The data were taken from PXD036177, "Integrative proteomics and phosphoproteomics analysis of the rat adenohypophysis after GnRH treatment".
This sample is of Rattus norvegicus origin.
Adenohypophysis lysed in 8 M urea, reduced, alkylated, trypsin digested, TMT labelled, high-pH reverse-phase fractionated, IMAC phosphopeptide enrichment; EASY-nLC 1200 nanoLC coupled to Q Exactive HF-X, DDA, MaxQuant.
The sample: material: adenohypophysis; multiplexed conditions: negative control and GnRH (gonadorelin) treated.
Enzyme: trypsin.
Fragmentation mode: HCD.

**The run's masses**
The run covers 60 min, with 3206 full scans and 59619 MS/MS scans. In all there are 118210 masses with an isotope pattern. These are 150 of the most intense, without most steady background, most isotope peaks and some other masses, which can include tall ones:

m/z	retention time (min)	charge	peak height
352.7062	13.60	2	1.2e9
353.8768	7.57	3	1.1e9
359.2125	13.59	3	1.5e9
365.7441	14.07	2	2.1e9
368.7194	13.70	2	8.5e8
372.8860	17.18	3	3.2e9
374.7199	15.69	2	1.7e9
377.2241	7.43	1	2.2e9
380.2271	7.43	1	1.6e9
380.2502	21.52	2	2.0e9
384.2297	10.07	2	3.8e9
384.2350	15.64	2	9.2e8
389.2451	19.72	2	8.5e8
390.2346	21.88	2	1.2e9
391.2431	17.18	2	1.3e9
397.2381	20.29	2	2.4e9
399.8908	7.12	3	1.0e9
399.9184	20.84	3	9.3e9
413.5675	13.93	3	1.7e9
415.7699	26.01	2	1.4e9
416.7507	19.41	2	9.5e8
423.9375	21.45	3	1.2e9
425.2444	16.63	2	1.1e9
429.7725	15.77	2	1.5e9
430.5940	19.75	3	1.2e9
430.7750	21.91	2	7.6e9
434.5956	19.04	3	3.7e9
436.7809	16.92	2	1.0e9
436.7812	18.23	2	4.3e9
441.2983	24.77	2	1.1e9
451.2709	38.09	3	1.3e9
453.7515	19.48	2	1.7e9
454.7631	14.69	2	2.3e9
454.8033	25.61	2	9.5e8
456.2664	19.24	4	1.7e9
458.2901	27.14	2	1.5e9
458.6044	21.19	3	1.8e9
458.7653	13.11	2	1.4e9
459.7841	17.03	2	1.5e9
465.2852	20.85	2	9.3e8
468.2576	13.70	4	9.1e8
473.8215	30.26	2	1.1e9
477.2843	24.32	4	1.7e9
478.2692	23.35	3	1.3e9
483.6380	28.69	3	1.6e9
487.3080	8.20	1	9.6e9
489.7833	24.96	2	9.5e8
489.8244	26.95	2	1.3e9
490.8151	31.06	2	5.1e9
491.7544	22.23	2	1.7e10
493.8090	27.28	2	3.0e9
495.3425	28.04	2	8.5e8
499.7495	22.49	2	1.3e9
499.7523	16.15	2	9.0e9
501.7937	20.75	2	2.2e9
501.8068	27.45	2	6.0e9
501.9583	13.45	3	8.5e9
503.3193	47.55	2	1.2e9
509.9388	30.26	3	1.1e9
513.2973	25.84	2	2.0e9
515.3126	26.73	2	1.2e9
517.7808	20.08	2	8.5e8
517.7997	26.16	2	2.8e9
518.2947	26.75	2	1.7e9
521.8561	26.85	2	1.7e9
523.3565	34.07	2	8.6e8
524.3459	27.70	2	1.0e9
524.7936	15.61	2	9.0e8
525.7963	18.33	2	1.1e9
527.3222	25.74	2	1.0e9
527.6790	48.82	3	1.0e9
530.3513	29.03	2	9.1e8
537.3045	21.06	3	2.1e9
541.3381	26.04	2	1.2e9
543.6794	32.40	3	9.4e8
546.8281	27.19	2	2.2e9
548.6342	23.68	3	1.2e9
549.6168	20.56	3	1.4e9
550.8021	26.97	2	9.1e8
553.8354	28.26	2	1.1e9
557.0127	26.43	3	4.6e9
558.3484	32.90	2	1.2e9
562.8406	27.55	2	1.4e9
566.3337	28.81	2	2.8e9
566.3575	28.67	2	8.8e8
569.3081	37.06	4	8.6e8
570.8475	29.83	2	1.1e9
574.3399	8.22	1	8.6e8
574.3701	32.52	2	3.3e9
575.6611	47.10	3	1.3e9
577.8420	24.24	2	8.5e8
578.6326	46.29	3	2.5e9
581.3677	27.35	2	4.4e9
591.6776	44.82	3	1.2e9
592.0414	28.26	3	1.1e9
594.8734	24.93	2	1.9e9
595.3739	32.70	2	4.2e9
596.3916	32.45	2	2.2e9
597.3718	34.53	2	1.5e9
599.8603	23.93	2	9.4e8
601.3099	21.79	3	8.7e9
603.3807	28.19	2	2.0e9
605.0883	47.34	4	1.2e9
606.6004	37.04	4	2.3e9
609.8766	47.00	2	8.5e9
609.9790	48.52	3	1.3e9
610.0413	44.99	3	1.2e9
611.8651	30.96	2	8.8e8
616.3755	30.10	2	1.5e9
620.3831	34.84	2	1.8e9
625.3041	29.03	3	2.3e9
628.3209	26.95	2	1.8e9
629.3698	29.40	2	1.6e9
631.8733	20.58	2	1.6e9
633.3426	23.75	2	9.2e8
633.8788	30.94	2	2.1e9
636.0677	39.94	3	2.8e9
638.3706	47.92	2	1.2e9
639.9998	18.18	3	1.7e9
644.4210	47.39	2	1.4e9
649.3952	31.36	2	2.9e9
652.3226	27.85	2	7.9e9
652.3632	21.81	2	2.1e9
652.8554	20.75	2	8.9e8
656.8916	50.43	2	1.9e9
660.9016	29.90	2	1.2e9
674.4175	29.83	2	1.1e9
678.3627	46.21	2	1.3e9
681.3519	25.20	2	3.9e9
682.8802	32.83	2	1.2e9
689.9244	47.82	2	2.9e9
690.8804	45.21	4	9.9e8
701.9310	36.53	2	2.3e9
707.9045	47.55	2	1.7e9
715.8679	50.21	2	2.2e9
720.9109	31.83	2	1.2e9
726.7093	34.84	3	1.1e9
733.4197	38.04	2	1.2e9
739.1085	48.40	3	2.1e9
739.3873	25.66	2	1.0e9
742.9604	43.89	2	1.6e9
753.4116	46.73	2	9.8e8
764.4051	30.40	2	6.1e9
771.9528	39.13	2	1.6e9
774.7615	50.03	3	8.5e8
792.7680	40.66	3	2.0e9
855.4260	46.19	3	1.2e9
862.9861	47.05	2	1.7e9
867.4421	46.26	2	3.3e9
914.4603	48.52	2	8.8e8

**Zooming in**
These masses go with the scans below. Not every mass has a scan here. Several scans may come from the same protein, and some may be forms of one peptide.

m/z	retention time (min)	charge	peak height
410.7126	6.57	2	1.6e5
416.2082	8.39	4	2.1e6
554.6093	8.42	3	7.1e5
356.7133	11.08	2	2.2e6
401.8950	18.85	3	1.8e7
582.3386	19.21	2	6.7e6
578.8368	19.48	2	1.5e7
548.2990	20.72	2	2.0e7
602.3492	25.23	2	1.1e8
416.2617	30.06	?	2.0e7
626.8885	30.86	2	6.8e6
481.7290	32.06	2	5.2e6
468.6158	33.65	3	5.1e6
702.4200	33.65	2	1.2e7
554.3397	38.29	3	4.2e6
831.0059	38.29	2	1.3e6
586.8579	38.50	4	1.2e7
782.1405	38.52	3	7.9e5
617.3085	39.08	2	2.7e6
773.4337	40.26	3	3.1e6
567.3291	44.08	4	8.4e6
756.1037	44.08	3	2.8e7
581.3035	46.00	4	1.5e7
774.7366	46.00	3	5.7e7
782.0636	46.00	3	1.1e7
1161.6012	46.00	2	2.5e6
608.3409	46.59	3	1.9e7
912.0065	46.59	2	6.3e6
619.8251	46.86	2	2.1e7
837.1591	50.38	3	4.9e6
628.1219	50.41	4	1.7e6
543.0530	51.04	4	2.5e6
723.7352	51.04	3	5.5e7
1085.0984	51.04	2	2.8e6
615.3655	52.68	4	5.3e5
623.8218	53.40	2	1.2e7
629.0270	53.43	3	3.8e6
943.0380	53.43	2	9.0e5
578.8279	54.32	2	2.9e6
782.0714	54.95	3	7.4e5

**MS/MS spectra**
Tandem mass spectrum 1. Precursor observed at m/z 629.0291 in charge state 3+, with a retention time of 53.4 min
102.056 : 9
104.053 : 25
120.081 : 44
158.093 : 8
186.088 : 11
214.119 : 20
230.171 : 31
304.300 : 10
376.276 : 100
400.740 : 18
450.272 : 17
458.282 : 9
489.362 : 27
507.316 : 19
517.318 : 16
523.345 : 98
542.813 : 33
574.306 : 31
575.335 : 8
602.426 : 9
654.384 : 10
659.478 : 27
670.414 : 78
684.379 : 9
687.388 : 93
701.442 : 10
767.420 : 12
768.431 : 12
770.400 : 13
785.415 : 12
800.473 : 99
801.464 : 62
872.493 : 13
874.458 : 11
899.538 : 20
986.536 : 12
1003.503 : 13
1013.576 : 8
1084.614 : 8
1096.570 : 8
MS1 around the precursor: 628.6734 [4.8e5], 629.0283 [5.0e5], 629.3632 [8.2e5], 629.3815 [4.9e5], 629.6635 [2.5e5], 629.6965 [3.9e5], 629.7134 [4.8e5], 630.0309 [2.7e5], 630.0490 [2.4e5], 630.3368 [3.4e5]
Matched peaks: 104.053 M immonium, 120.081 F immonium, 158.093 internal NA-CO, 186.088 internal NA, 214.119 internal VN, 230.171 cleaved tag, 376.276 y1, 523.345 y2, 574.306 b4, 670.414 y3, 687.388 b5, 800.473 b6, 801.464 y4, 872.493 y5, 899.538 b7, 986.536 y6, 1013.576 b8, 1084.614 b9
ID: (+229.16)-TDGALLVNAMFFK(+229.16) - 0.99

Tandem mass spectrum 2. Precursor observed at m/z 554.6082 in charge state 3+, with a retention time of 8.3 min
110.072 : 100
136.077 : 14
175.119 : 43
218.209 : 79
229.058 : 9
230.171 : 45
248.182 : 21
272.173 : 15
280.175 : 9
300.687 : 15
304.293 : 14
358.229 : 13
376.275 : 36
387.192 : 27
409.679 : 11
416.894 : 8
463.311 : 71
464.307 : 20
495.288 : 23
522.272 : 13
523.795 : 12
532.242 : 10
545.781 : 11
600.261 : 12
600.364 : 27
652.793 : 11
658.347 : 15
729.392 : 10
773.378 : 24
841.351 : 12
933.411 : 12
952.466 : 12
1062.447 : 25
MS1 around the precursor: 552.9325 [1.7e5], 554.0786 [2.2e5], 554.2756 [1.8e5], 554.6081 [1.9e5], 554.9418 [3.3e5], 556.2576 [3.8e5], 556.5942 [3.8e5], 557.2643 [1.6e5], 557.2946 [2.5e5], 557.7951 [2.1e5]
Matched peaks: 110.072 H immonium, 136.077 Y immonium, 230.171 cleaved tag, 300.687 y3 2+, 358.229 b1, 376.275 y1, 387.192 b4 2+, 463.311 y2, 495.288 b2, 600.261 b7 2+, 600.364 y3, 652.793 y8 2+, 658.347 b3, 773.378 b4, 933.411 b5, 1062.447 b6
ID: (+229.16)-QHYN(+0.98)C(+57.02)EHSK(+229.16) - 0.99

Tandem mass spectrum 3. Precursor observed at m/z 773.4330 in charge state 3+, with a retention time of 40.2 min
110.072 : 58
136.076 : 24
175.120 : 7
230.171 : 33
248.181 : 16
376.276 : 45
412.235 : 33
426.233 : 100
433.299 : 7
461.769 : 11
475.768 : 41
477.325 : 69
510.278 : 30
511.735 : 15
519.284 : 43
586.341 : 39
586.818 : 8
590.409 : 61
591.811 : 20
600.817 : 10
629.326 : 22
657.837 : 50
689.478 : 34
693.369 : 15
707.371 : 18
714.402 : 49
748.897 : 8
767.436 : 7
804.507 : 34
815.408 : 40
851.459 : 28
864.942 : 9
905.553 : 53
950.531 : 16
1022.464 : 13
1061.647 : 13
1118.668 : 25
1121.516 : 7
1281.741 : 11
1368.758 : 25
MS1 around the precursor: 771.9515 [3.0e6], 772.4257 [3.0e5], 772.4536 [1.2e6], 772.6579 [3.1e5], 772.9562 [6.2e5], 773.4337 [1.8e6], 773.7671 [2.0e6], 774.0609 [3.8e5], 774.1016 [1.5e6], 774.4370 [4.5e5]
Matched peaks: 110.072 H immonium, 136.076 Y immonium, 230.171 cleaved tag, 376.276 y1, 426.233 b5 2+, 475.768 b6 2+, 477.325 y2, 510.278 b7-H2O 2+, 519.284 b7 2+, 586.341 b3, 590.409 y3, 591.811 b8-H2O 2+, 600.817 b8 2+, 629.326 b9 2+, 657.837 b10 2+, 689.478 y4, 707.371 b11 2+, 714.402 b4, 748.897 b12-H2O 2+, 804.507 y5, 815.408 b13 2+, 851.459 b5, 864.942 b14 2+, 905.553 y6, 950.531 b6, 1061.647 y8, 1118.668 y9, 1368.758 y11
ID: (+229.16)-LQDQHVSYGGVTDVITK(+229.16) - 0.99

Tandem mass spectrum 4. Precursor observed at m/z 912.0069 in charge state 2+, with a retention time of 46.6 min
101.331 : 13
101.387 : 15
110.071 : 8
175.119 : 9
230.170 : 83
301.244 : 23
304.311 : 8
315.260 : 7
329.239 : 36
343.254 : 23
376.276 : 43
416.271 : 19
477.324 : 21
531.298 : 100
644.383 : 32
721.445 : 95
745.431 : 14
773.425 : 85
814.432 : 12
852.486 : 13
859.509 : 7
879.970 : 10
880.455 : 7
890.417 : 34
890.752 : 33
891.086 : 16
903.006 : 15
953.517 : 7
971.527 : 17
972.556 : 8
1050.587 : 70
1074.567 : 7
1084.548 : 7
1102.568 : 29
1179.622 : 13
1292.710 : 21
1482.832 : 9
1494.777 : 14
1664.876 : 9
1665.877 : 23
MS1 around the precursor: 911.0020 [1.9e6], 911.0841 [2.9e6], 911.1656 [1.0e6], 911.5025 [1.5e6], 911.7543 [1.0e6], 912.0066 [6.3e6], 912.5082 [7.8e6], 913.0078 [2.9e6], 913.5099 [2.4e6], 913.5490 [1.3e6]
Matched peaks: 230.170 cleaved tag, 301.244 a1, 329.239 b1, 376.276 y1, 416.271 b2, 477.324 y2, 531.298 b3, 644.383 b4, 721.445 y4, 745.431 a5, 773.425 b5, 852.486 y5, 903.006 prec-H2O 2+, 971.527 b7, 1050.587 y7, 1074.567 a8, 1084.548 b8-H2O, 1102.568 b8, 1179.622 y8, 1292.710 y9, 1494.777 y11
ID: (+229.16)-VSDIEPTMPFTK(+229.16) - 0.99

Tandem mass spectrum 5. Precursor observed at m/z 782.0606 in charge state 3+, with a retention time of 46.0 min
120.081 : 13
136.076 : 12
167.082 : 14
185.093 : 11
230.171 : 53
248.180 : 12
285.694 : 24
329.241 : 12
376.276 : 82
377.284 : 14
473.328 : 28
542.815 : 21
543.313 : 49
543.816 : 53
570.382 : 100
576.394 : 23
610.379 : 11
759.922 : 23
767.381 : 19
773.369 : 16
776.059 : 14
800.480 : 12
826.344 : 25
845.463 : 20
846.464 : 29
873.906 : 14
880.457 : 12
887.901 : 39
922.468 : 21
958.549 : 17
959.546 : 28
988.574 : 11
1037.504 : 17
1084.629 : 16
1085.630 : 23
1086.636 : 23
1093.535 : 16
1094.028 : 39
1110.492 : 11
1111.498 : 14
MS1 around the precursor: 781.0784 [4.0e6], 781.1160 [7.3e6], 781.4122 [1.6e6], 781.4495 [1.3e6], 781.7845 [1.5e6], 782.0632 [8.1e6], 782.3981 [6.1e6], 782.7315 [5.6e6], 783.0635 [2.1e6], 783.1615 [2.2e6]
Matched peaks: 120.081 F immonium, 230.171 cleaved tag, 285.694 y3 2+, 376.276 y1, 473.328 y2, 570.382 y3, 759.922 y13 2+, 776.059 prec-H2O 3+, 826.344 b4
ID: (+229.16)-FC(+57.02)C(+57.02)EPAGGLTSLTEPPK(+229.16) with a sodium ion in place of a proton (+21.982 Da) (unlocalised) - 0.40

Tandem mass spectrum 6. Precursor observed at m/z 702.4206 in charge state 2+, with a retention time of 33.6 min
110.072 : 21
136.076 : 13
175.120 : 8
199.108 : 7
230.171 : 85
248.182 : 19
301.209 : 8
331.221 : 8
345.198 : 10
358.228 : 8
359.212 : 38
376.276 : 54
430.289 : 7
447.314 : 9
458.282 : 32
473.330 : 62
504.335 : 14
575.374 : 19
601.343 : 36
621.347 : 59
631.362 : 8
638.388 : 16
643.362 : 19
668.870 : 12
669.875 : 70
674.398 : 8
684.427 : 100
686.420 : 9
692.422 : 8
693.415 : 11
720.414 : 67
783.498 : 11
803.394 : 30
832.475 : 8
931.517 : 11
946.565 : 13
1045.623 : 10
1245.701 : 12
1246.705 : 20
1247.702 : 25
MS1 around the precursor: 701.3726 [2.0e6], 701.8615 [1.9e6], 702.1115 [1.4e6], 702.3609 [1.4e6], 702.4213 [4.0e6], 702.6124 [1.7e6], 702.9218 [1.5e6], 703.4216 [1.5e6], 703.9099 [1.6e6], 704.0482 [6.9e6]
Matched peaks: 136.076 Y immonium, 230.171 cleaved tag, 331.221 a1, 359.212 b1, 376.276 y1, 430.289 a2, 458.282 b2, 473.330 y2, 621.347 b3, 684.427 y4, 692.422 a4, 693.415 prec-H2O 2+, 720.414 b4, 783.498 y5, 931.517 b6, 946.565 y6, 1045.623 y7
ID: (+229.16)-EVYVPNPK(+229.16) - 0.99

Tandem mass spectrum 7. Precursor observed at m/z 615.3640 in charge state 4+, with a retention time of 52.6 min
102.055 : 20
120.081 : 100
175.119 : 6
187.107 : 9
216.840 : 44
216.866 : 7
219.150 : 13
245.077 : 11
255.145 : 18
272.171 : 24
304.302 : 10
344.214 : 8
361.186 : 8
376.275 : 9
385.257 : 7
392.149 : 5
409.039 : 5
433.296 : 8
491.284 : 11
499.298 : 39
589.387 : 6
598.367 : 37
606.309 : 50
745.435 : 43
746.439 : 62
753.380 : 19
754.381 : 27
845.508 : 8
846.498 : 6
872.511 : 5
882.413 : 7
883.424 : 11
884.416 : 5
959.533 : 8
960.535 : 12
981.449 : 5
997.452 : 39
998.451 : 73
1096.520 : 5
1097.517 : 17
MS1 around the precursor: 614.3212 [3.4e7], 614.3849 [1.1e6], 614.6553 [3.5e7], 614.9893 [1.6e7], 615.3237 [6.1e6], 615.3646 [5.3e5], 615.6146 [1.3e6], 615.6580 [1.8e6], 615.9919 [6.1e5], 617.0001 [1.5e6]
Matched peaks: nothing assigned
ID: unidentified
Part of the spectrum fits: (+229.16)-NFDFEDVFVNIPR [z=3] - 175.119 y1, 272.171 y2, 385.257 y3, 491.284 b2, 499.298 y4, 598.367 y5, 606.309 b3, 745.435 y6, 753.380 b4, 959.533 y8, 997.452 b6, 1096.520 b7

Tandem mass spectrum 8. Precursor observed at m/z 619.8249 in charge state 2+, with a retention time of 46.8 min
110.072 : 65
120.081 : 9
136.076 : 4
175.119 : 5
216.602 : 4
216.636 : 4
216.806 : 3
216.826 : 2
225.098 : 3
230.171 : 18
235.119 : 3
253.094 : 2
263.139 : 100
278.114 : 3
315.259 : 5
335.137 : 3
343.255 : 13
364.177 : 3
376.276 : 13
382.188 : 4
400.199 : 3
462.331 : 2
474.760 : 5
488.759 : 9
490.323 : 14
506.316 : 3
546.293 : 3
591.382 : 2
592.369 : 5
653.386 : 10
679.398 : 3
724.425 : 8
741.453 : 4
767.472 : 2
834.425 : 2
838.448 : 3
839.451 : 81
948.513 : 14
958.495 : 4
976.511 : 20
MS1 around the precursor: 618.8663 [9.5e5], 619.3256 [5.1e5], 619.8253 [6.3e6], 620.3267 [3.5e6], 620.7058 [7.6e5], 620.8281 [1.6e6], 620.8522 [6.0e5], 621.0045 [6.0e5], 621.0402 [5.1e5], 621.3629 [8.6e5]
Matched peaks: 110.072 H immonium, 120.081 F immonium, 136.076 Y immonium, 225.098 internal DH-CO, 230.171 cleaved tag, 235.119 internal HP, 253.094 internal DH, 263.139 y2, 315.259 a1, 343.255 b1, 382.188 y3-H2O, 400.199 y3, 462.331 a2, 488.759 b6 2+, 490.323 b2, 653.386 b3, 724.425 b4, 839.451 b5, 948.513 a6, 958.495 b6-H2O, 976.511 b6
ID: (+229.16)-LFYADHPF - 0.99

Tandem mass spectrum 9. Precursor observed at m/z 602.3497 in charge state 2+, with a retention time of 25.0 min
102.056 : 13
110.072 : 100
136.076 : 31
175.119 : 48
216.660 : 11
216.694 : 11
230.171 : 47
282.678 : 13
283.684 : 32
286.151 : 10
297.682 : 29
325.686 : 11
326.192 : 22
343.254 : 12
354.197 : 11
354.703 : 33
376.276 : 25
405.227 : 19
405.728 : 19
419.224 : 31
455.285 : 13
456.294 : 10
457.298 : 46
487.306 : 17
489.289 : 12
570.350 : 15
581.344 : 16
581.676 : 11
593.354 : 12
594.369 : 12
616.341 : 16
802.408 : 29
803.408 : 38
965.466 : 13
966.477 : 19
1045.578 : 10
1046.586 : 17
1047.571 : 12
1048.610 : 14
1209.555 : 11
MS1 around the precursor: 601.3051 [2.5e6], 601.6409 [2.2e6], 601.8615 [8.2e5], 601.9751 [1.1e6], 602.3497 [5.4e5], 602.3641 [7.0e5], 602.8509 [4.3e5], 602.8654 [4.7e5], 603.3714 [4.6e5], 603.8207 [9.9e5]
Matched peaks: 102.056 E immonium, 175.119 y1, 230.171 cleaved tag, 343.254 b1, 593.354 prec-H2O 2+
ID: (+229.16)-LQASIEASR - 0.65; alternatively (+229.16)-ISSPSSLQR - 0.05

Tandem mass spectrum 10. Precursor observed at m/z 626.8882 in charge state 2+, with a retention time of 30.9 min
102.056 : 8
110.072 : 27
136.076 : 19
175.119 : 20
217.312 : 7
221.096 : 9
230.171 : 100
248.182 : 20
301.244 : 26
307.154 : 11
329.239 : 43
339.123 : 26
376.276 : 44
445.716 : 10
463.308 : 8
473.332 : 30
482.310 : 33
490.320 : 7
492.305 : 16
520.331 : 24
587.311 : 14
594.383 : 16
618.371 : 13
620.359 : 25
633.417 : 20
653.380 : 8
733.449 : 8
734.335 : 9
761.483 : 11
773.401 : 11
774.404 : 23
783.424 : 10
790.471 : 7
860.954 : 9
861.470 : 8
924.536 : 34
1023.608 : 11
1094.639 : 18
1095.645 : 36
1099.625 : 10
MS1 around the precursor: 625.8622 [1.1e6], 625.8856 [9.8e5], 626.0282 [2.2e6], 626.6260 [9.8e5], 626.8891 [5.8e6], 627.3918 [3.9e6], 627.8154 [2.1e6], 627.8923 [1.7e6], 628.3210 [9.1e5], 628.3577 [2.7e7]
Matched peaks: 136.076 Y immonium, 230.171 cleaved tag, 301.244 a1, 329.239 b1, 376.276 y1, 463.308 y2, 492.305 b2, 520.331 y3, 618.371 prec-NH3 2+, 620.359 b3, 633.417 y4, 733.449 b4, 761.483 y5, 790.471 b5, 924.536 y6
ID: (+229.16)-VYQLGSK(+229.16) - 0.99

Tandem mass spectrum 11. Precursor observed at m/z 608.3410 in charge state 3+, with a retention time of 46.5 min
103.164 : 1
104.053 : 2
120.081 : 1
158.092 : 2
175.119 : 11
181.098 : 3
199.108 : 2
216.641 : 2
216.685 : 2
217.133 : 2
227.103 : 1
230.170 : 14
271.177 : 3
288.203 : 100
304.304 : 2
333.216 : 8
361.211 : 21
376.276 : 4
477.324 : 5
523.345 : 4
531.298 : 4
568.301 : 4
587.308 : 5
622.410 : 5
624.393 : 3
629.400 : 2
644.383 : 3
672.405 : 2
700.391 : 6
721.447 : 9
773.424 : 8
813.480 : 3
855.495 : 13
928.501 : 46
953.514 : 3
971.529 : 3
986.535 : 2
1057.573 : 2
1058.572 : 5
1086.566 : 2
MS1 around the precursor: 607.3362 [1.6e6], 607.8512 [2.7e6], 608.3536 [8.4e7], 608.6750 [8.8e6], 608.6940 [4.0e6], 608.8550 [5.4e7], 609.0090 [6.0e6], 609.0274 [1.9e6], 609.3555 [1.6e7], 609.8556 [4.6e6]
The same neutral mass as scan 4, at another charge and at about the same time. The peaks in common include that scan's b3, b4, b5, b7, y1, y2 and y4.
Matched peaks: 104.053 M immonium, 120.081 F immonium, 230.170 cleaved tag, 376.276 y1, 477.324 y2, 531.298 b3, 624.393 y3, 644.383 b4, 721.447 y4, 773.424 b5, 971.529 b7
ID: (+229.16)-VSDIEPTMPFTK(+229.16) - 0.90

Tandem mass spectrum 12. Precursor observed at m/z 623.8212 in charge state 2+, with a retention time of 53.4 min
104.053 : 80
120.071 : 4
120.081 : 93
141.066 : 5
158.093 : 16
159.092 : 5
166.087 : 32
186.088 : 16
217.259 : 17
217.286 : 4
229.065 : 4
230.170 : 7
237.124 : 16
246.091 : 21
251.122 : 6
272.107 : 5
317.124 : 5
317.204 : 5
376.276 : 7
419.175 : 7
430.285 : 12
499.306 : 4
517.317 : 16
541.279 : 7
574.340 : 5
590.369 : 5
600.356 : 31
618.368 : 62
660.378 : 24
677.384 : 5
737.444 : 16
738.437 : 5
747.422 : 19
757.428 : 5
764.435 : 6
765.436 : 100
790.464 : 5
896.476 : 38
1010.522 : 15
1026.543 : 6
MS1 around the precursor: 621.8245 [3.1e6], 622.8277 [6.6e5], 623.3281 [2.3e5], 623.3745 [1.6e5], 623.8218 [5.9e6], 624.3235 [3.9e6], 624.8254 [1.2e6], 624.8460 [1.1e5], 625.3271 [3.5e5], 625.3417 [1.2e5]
Matched peaks: 104.053 M immonium, 120.081 F immonium, 158.093 internal NA-CO, 166.087 y1, 186.088 internal NA, 230.170 cleaved tag, 237.124 y2, 246.091 internal MN, 317.204 b1, 430.285 b2, 499.306 b3-H2O, 517.317 b3, 590.369 a4, 600.356 b4-H2O, 618.368 b4, 737.444 a5, 747.422 b5-H2O, 765.436 b5, 896.476 b6, 1010.522 b7
ID: (+229.16)-SLSTFMNAF - 0.99

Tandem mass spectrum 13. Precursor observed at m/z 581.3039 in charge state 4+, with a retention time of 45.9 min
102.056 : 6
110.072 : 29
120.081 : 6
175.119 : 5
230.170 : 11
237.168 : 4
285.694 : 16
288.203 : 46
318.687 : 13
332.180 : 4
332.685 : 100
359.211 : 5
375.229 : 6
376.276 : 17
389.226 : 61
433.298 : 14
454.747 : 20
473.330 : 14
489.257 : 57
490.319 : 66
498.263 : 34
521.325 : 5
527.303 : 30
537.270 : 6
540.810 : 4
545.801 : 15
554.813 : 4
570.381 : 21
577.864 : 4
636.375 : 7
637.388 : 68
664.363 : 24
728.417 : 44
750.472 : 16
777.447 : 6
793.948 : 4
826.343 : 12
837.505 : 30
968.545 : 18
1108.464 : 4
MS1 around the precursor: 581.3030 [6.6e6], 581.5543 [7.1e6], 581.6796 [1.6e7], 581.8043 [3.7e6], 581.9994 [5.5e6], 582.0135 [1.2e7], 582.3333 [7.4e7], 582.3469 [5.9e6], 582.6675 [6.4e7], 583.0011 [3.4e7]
Matched peaks: 102.056 E immonium, 120.081 F immonium, 230.170 cleaved tag, 237.168 y2 2+, 285.694 y3 2+, 376.276 y1, 473.330 y2, 537.270 b2, 570.381 y3, 636.375 y10 2+, 826.343 b4
ID: (+229.16)-FC(+57.02)C(+57.02)EPAGGLTSLTEPPK(+229.16) - 0.90

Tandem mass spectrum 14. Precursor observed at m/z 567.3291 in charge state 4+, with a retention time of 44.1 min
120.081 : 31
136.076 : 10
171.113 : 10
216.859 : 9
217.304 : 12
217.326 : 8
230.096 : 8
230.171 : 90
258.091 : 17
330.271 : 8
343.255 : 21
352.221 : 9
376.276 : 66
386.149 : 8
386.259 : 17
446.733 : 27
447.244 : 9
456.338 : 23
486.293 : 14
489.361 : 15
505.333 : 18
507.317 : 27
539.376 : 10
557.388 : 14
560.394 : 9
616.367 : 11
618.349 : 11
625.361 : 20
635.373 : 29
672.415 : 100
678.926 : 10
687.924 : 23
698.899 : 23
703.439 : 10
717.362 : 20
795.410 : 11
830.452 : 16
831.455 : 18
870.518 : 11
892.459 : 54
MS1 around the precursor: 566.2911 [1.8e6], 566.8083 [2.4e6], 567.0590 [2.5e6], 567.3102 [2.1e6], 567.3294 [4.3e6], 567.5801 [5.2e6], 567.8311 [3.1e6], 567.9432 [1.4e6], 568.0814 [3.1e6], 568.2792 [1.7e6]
Matched peaks: 120.081 F immonium, 230.096 internal PC(+57.02)-CO, 230.171 cleaved tag, 258.091 internal PC(+57.02), 343.255 b1, 376.276 y1, 386.149 internal PC(+57.02)Q, 446.733 y5 2+, 456.338 b2, 505.333 internal FK(+229.16), 507.317 y2, 539.376 b3-H2O, 557.388 b3, 618.349 y3-NH3, 625.361 y6 2+, 635.373 y3, 672.415 b4, 678.926 b8-H2O 2+, 687.924 b8 2+, 698.899 y7 2+, 703.439 internal PTFK(+229.16), 795.410 y4, 870.518 b6, 892.459 y5
ID: (+229.16)-LITDPTFK(+229.16)PC(+57.02)QMK(+229.16) - 0.99

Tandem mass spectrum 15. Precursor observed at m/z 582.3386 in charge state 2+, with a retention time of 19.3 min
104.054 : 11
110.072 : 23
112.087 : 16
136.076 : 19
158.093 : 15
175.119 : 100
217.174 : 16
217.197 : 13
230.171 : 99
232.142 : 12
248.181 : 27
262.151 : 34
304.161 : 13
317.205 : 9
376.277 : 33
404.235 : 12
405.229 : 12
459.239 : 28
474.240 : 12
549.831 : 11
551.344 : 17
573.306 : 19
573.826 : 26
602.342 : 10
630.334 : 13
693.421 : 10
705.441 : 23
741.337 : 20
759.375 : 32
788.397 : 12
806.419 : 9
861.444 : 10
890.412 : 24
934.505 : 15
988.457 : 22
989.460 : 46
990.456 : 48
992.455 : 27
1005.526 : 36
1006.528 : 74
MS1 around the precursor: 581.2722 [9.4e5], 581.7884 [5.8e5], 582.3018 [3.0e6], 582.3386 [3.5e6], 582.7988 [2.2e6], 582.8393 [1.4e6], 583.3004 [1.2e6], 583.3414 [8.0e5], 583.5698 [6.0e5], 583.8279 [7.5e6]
Matched peaks: 230.171 cleaved tag, 376.277 y1, 459.239 b3, 573.826 prec-NH3 2+, 705.441 y4, 788.397 b6
ID: (+229.16)-GGDSLEK(+229.16) - 0.35; alternatively (+229.16)-GGDDTLK(+229.16) - 0.35

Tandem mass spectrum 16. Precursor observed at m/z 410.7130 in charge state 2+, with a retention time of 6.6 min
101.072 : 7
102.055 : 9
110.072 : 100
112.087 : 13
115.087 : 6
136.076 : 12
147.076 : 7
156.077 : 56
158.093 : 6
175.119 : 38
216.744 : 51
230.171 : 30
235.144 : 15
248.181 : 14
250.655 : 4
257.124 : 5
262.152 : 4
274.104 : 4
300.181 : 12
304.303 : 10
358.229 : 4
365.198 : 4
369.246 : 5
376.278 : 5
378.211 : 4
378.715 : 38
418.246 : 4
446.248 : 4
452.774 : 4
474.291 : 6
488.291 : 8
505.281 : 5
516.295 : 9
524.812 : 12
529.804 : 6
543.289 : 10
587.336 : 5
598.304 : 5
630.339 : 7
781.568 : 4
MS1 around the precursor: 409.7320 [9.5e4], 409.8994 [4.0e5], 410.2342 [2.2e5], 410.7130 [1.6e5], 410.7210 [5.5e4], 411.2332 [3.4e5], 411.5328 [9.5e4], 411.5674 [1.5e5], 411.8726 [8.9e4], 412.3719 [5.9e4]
Matched peaks: nothing assigned
ID: none found

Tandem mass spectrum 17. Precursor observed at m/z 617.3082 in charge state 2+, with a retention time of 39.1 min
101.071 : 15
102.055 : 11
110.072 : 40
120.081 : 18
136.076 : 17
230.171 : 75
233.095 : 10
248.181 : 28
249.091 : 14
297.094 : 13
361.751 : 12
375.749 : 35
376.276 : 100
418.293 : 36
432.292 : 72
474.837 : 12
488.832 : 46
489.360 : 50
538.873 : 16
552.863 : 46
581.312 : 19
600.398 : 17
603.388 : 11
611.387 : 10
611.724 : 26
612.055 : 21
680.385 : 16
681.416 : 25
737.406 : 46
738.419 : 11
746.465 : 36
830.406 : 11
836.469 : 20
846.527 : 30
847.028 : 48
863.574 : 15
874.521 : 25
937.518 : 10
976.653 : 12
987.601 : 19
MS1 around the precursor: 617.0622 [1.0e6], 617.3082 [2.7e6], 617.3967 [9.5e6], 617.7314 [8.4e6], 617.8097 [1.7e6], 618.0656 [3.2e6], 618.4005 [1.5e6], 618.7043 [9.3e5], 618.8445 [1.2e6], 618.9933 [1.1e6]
Matched peaks: 136.076 Y immonium, 230.171 cleaved tag, 233.095 y2-CH4SO, 297.094 y2, 581.312 b3, 680.385 b4, 737.406 b5, 836.469 b6, 937.518 b7
ID: (+229.16)-SYTVGVTM(+15.99)M - 0.50; alternatively (+229.16)-SYTVGVTMM(+15.99) - 0.25

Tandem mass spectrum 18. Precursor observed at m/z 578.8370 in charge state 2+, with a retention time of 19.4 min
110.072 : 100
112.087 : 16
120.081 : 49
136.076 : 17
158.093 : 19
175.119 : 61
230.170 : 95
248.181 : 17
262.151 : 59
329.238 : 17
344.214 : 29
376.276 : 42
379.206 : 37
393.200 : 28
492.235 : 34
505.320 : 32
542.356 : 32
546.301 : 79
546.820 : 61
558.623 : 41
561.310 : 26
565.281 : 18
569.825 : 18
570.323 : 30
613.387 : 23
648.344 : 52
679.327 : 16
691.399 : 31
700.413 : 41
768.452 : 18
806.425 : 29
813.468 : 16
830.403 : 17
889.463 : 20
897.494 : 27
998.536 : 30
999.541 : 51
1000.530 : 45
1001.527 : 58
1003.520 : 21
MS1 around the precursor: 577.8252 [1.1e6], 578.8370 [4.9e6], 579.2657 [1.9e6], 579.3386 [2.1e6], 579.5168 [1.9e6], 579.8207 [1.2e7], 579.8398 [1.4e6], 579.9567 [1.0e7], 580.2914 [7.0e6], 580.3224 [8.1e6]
Matched peaks: 112.087 R-NH3 immonium, 158.093 y1-NH3, 175.119 y1, 230.170 cleaved tag, 344.214 b1, 570.323 prec-NH3 2+, 613.387 b4, 700.413 b5
ID: (+229.16)-NLGVSPQGR - 0.98

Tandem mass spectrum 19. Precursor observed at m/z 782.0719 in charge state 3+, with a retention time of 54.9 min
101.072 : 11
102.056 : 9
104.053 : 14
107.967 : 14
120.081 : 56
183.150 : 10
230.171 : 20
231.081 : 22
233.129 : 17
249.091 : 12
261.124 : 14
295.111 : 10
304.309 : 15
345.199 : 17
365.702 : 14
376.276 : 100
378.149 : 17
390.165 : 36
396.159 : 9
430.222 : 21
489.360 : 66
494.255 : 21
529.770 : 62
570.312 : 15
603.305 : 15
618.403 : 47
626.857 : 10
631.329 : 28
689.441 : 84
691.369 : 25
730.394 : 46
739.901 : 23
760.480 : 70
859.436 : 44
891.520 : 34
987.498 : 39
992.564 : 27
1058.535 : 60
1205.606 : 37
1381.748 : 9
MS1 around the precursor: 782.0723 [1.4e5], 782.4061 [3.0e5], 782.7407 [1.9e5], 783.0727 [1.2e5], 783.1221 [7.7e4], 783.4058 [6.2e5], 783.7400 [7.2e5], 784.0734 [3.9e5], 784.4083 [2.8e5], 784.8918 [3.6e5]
Matched peaks: 101.072 Q immonium, 102.056 E immonium, 104.053 M immonium, 120.081 F immonium, 230.171 cleaved tag, 231.081 internal M(+15.99)T-H2O, 249.091 internal M(+15.99)T, 295.111 internal FM(+15.99), 345.199 b1, 376.276 y1, 378.149 internal FM(+15.99)T-H2O, 396.159 internal FM(+15.99)T, 489.360 y2, 570.312 y8 2+, 618.403 y3, 631.329 b4, 689.441 y4, 730.394 b5, 760.480 y5, 859.436 b6, 891.520 y6, 987.498 b7, 992.564 y7, 1058.535 b8, 1205.606 b9
ID: (+229.16)-N(+0.98)ATNVEQAFM(+15.99)TMAAEIK(+229.16) - 0.95

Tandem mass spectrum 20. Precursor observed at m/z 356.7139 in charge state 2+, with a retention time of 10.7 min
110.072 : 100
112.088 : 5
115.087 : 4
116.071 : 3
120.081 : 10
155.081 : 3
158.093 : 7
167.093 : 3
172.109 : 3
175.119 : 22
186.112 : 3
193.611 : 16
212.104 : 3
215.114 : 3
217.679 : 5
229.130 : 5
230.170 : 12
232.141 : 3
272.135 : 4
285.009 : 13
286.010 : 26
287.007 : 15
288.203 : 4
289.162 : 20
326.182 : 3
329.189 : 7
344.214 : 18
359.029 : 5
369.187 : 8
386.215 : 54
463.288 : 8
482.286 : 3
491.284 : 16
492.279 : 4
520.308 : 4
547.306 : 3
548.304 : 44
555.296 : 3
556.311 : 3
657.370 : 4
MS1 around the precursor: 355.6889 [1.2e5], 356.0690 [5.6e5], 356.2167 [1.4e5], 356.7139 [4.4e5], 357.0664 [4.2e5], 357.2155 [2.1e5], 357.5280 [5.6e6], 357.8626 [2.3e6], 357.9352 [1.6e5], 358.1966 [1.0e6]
Matched peaks: nothing assigned
ID: unidentified

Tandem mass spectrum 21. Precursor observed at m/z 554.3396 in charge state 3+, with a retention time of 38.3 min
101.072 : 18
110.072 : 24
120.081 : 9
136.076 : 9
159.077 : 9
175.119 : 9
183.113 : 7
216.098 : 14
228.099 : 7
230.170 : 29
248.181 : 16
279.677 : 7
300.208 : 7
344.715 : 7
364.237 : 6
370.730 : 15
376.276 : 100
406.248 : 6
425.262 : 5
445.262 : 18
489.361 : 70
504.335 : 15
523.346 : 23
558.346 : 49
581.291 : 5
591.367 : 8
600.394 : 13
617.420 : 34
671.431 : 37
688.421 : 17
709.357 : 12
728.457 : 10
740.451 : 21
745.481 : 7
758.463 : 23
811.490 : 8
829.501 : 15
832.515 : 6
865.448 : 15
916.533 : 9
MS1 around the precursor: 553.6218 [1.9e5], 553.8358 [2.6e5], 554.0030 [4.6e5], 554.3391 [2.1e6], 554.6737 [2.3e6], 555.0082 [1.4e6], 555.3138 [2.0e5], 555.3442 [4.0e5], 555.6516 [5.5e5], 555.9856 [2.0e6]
Matched peaks: 101.072 Q immonium, 159.077 internal SA, 216.098 internal SQ, 230.170 cleaved tag, 376.276 y1, 445.262 b2, 489.361 y2, 558.346 b3, 600.394 y3-NH3, 617.420 y3, 671.431 b4, 728.457 y4-NH3, 740.451 b5-H2O, 745.481 y4, 758.463 b5, 811.490 b6-H2O, 829.501 b6, 832.515 y5, 916.533 b7
ID: (+229.16)-NTLISASQQLK(+229.16) - 0.99

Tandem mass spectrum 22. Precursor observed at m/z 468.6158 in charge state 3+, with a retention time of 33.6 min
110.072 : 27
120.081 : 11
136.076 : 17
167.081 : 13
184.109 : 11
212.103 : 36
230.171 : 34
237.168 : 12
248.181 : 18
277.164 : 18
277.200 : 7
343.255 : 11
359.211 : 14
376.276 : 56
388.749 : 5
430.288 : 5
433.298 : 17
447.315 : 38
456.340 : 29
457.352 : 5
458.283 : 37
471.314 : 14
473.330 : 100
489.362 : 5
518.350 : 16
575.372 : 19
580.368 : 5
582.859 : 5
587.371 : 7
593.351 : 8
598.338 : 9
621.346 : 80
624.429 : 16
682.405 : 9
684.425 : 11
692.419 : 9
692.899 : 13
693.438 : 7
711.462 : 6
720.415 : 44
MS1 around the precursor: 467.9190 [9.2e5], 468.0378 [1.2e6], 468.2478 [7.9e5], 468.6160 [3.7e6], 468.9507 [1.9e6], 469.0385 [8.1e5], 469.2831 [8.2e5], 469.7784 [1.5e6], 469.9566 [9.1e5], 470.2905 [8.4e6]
The same neutral mass as scan 6, at another charge and at about the same time. The peaks in common include that scan's b1, b2, b3, b4, y1, y2 and y4.
Matched peaks: 136.076 Y immonium, 184.109 internal PN-CO, 212.103 internal PN, 230.171 cleaved tag, 237.168 y2 2+, 359.211 b1, 376.276 y1, 430.288 a2, 458.283 b2, 473.330 y2, 587.371 y3, 593.351 a3, 621.346 b3, 684.425 y4, 692.419 a4, 720.415 b4
ID: (+229.16)-EVYVPNPK(+229.16) - 0.99

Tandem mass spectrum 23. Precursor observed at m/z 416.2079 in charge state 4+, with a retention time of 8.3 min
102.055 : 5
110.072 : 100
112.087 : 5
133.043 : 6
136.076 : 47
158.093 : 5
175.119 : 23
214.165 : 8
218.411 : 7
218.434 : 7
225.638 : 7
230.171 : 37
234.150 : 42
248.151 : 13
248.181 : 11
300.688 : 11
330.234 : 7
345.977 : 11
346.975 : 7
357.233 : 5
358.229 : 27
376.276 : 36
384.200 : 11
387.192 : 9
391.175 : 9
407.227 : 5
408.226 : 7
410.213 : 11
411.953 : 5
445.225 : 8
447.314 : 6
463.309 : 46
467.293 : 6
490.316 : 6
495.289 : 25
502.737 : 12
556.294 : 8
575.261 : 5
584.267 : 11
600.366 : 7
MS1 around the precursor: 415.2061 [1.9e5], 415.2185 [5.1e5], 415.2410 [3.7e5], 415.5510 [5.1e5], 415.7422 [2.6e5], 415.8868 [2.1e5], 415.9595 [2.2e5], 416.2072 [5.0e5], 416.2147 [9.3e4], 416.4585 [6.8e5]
The same neutral mass as scan 2, in a different charge state and at about the same time. Recurring here: scan 2's b1, b2, b4 2+, y1, y2, y3 and y3 2+.
Matched peaks: 102.055 E immonium, 110.072 H immonium, 133.043 C(cam) immonium, 136.076 Y immonium, 230.171 cleaved tag, 248.151 b2 2+, 300.688 y3 2+, 330.234 a1, 358.229 b1, 376.276 y1, 387.192 b4 2+, 411.953 prec-NH3 4+, 445.225 y5 2+, 463.309 y2, 467.293 a2, 495.289 b2, 502.737 y6 2+, 575.261 y7-H2O 2+, 584.267 y7 2+, 600.366 y3
ID: (+229.16)-QHYN(+0.98)C(+57.02)EHSK(+229.16) - 0.99

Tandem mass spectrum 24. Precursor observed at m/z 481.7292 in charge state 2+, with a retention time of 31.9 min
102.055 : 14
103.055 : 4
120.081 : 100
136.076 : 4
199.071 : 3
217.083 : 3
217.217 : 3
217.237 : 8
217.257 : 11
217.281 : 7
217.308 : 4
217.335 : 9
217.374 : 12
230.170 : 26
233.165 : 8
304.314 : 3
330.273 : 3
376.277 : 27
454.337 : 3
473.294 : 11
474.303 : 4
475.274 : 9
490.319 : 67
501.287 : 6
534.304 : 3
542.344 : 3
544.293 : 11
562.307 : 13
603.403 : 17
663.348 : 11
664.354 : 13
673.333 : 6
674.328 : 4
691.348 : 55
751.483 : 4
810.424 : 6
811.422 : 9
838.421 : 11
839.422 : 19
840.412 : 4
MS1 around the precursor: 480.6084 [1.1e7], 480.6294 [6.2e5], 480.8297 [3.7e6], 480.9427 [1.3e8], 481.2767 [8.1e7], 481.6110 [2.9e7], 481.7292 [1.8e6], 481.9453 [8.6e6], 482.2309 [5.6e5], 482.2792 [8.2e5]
Matched peaks: nothing assigned
ID: unassigned

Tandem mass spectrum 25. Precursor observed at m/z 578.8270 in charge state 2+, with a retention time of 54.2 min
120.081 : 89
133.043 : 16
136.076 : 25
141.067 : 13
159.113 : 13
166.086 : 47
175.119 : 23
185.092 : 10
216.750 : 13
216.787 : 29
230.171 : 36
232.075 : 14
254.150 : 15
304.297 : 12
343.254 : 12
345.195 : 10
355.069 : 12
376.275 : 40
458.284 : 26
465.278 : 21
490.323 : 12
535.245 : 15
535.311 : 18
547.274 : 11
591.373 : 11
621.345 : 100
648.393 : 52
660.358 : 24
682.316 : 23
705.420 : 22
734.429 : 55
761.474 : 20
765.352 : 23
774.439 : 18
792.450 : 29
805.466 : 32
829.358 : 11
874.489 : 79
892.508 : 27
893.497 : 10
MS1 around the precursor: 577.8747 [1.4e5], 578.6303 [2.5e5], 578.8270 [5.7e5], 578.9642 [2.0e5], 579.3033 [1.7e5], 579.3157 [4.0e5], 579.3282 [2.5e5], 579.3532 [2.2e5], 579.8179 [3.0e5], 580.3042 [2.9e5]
Matched peaks: 120.081 F immonium, 136.076 Y immonium, 166.086 y1, 230.171 cleaved tag, 345.195 b1, 458.284 b2, 621.345 b3, 734.429 b4, 805.466 b5, 874.489 b6-H2O
ID: (+229.16)-DLYLASVF - 0.99

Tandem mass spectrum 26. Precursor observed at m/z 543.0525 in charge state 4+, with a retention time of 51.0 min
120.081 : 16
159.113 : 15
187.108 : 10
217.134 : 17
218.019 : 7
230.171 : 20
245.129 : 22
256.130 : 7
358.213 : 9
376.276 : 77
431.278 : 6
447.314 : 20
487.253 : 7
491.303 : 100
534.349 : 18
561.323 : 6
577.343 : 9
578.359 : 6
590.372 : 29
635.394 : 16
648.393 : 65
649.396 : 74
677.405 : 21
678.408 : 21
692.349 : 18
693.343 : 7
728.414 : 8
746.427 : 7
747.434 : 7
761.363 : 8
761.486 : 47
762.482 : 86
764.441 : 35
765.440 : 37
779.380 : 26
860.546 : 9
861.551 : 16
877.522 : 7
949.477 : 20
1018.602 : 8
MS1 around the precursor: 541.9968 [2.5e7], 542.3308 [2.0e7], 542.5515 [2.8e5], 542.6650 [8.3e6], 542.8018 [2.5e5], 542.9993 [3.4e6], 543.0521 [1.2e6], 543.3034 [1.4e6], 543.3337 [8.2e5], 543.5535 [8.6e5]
Matched peaks: 120.081 F immonium, 230.171 cleaved tag, 358.213 internal PFL, 376.276 y1, 447.314 y2, 487.253 internal PFLE, 534.349 y3, 561.323 y8 2+, 635.394 y4, 692.349 b4, 746.427 y5-H2O, 761.363 b5-H2O, 764.441 y5, 779.380 b5, 877.522 y6, 949.477 b7
ID: (+229.16)-EFADSLGVPFLETSAK(+229.16) - 0.99

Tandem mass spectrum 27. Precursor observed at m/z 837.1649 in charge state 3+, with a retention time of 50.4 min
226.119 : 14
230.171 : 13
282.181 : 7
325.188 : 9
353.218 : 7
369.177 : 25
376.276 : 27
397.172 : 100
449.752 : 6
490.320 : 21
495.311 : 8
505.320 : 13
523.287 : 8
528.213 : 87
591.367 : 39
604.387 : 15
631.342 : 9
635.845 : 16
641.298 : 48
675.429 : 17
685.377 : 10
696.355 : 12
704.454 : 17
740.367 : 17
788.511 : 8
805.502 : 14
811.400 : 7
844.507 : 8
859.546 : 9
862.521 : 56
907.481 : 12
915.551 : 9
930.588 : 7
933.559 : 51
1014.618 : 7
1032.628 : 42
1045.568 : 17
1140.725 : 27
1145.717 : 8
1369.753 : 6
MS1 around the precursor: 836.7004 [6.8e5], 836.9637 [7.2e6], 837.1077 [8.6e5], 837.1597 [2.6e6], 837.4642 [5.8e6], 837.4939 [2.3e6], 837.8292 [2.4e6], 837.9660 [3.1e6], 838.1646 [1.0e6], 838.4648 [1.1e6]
Matched peaks: 230.171 cleaved tag, 282.181 internal PLA, 325.188 internal PQV, 353.218 internal PLAA, 376.276 y1, 449.752 b6 2+, 505.320 y2, 523.287 b7 2+, 604.387 y3, 631.342 b3, 635.845 b9 2+, 675.429 y4, 685.377 b10 2+, 788.511 y5, 859.546 y6, 930.588 y7, 1045.568 b7, 1140.725 y9, 1369.753 b10
ID: (+229.16)-YHTPIGFPQVPLAALAVEK(+229.16) - 0.90

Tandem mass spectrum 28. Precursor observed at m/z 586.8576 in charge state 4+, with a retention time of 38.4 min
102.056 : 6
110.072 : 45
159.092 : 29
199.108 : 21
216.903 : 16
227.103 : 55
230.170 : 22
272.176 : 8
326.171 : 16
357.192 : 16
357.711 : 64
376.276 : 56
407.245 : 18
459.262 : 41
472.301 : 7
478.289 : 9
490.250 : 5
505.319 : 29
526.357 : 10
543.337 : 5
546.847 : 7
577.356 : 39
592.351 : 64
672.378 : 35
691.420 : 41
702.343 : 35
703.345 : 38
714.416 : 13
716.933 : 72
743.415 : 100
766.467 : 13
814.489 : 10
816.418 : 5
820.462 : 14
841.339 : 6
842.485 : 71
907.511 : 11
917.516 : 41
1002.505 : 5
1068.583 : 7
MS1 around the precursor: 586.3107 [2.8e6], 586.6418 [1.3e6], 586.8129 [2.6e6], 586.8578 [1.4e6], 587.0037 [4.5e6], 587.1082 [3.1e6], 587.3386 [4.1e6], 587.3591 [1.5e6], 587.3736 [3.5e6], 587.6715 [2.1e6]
Matched peaks: 102.056 E immonium, 110.072 H immonium, 230.170 cleaved tag, 357.711 b4 2+, 376.276 y1, 407.245 b5 2+, 478.289 b2, 526.357 internal PAK(+229.16), 577.356 b3, 714.416 b4, 716.933 y9 2+, 766.467 y10 2+, 907.511 y6
ID: (+229.16)-TFVHVVPAK(+229.16)PEGTFK(+229.16) - 0.99
Probably mixed in: (+229.16)-LEAEAVPEVSEK(+229.16) [z=3] - 472.301 b2, 505.319 y2, 543.337 b3, 592.351 y3, 672.378 b4, 691.420 y4, 743.415 b5, 820.462 y5, 842.485 b6, 917.516 y6, 1068.583 b8

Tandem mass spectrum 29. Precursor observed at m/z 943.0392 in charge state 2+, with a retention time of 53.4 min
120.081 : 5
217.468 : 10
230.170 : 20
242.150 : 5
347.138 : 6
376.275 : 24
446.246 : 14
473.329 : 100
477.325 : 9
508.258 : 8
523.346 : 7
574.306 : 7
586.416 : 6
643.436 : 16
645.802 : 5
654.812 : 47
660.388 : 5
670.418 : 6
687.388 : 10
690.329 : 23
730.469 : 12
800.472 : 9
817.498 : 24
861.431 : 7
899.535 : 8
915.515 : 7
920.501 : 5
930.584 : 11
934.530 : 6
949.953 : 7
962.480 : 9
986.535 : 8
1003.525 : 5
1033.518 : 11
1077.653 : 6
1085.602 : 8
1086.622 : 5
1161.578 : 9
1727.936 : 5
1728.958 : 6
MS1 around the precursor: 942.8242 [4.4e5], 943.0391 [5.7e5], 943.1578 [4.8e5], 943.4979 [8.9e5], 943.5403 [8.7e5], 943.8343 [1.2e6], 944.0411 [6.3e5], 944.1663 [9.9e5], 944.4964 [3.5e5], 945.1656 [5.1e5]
Same neutral mass as scan 1, at another charge and at about the same time. Shared peaks include scan 1's b4, b5, b6, b7, y1, y2, y3 and y6.
Matched peaks: 120.081 F immonium, 230.170 cleaved tag, 242.150 internal GAL, 376.275 y1, 446.246 b2, 523.346 y2, 574.306 b4, 670.418 y3, 687.388 b5, 800.472 b6, 899.535 b7, 934.530 prec-NH3 2+, 986.535 y6, 1085.602 y7
ID: (+229.16)-TDGALLVNAMFFK(+229.16) - 0.99

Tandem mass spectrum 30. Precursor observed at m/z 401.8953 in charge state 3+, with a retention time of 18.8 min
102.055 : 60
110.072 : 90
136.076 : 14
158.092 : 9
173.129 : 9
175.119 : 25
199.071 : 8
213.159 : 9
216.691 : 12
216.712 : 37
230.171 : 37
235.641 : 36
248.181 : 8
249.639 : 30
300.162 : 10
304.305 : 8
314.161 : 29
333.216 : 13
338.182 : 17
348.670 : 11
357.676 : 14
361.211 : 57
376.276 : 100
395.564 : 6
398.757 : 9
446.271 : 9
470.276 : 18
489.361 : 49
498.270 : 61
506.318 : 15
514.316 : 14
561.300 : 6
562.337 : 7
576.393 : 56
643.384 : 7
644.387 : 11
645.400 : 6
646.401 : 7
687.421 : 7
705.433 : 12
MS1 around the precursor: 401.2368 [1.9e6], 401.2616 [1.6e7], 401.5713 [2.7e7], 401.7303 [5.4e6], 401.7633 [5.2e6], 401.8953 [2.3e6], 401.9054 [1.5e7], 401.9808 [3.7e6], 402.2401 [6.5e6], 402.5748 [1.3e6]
Matched peaks: nothing assigned
ID: no confident match

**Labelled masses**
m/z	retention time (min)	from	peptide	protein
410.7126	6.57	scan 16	no label	-
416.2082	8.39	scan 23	(+229.16)-QHYN(+0.98)C(+57.02)EHSK(+229.16)	Serpinh1
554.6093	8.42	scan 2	(+229.16)-QHYN(+0.98)C(+57.02)EHSK(+229.16)	Serpinh1
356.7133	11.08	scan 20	no label	-
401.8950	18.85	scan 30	no label	-
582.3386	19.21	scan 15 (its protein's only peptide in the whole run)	(+229.16)-GGDSLEK(+229.16) (only a guess)	C2h4orf54, if the peptide is right (rests on one peptide)
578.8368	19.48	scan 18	(+229.16)-NLGVSPQGR	G4
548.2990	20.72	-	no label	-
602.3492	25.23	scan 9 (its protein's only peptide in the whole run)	(+229.16)-LQASIEASR (uncertain)	Inf2, if the peptide is right (rests on one peptide)
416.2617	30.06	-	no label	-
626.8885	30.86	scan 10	(+229.16)-VYQLGSK(+229.16)	G4
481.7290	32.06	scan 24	no label	-
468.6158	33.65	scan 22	(+229.16)-EVYVPNPK(+229.16)	Mrpl27
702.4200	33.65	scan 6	(+229.16)-EVYVPNPK(+229.16)	Mrpl27
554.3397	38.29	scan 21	(+229.16)-NTLISASQQLK(+229.16)	Chuk
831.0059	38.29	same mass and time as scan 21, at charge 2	(+229.16)-NTLISASQQLK(+229.16)	Chuk
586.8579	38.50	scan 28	(+229.16)-TFVHVVPAK(+229.16)PEGTFK(+229.16)	Mrpl27
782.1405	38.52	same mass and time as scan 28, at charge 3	(+229.16)-TFVHVVPAK(+229.16)PEGTFK(+229.16)	Mrpl27
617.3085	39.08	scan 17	(+229.16)-SYTVGVTM(+15.99)M (uncertain)	Serpinh1, if the peptide is right
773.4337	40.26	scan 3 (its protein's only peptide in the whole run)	(+229.16)-LQDQHVSYGGVTDVITK(+229.16)	Slc25a32 (rests on one peptide)
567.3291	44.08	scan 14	(+229.16)-LITDPTFK(+229.16)PC(+57.02)QMK(+229.16)	Pitrm1
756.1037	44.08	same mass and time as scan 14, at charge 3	(+229.16)-LITDPTFK(+229.16)PC(+57.02)QMK(+229.16)	Pitrm1
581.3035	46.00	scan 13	(+229.16)-FC(+57.02)C(+57.02)EPAGGLTSLTEPPK(+229.16)	Ndufv2
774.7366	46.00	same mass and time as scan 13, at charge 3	(+229.16)-FC(+57.02)C(+57.02)EPAGGLTSLTEPPK(+229.16)	Ndufv2
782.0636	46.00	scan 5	(+229.16)-FC(+57.02)C(+57.02)EPAGGLTSLTEPPK(+229.16) and a sodium ion in place of a proton (+21.982 Da), position not fixed by the fragments (only a guess)	Ndufv2, if the peptide is right
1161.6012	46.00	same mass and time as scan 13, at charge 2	(+229.16)-FC(+57.02)C(+57.02)EPAGGLTSLTEPPK(+229.16)	Ndufv2
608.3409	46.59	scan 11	(+229.16)-VSDIEPTMPFTK(+229.16)	Pitrm1
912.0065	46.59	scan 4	(+229.16)-VSDIEPTMPFTK(+229.16)	Pitrm1
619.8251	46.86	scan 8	(+229.16)-LFYADHPF	Serpinh1
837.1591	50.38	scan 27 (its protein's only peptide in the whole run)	(+229.16)-YHTPIGFPQVPLAALAVEK(+229.16)	Them7 (rests on one peptide)
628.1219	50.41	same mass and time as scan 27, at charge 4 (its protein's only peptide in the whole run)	(+229.16)-YHTPIGFPQVPLAALAVEK(+229.16)	Them7 (rests on one peptide)
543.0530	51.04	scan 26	(+229.16)-EFADSLGVPFLETSAK(+229.16)	Rab1b
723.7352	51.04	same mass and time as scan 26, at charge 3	(+229.16)-EFADSLGVPFLETSAK(+229.16)	Rab1b
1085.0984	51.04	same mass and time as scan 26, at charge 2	(+229.16)-EFADSLGVPFLETSAK(+229.16)	Rab1b
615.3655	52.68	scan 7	no label	-
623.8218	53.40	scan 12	(+229.16)-SLSTFMNAF	Pitrm1
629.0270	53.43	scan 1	(+229.16)-TDGALLVNAMFFK(+229.16)	Serpinh1
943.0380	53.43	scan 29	(+229.16)-TDGALLVNAMFFK(+229.16)	Serpinh1
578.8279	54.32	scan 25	(+229.16)-DLYLASVF	Serpinh1
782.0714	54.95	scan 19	(+229.16)-N(+0.98)ATNVEQAFM(+15.99)TMAAEIK(+229.16)	Rab1b

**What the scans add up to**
- Scans 1, 2, 8, 23, 25 and 29: 4 peptides of Serpin H1 (Serpinh1, P29457). These scans cover residues 151-159, 194-206, 344-351 and 380-387 of its 417 residues. Scan 17 may belong here too.
- Scans 4, 11, 12 and 14: 3 peptides of Presequence protease, mitochondrial (Pitrm1, A0A0G2K6D5). These scans cover residues 129-137, 561-572 and 840-852 of its 1035 residues.
- Scans 6, 22 and 28: 2 peptides of Large ribosomal subunit protein bL27m (Mrpl27, A6HI62). These scans cover residues 102-109 and 129-143 of its 148 residues.
- Scans 10 and 18: 2 peptides of Uncharacterized protein C6orf47 homolog (G4, Q6MG51). These scans cover residues 79-85 and 126-134 of its 293 residues.
- Scans 19 and 26: 2 peptides of Ras-related protein Rab-1B (Rab1b, P10536). These scans cover residues 138-170 of its 201 residues.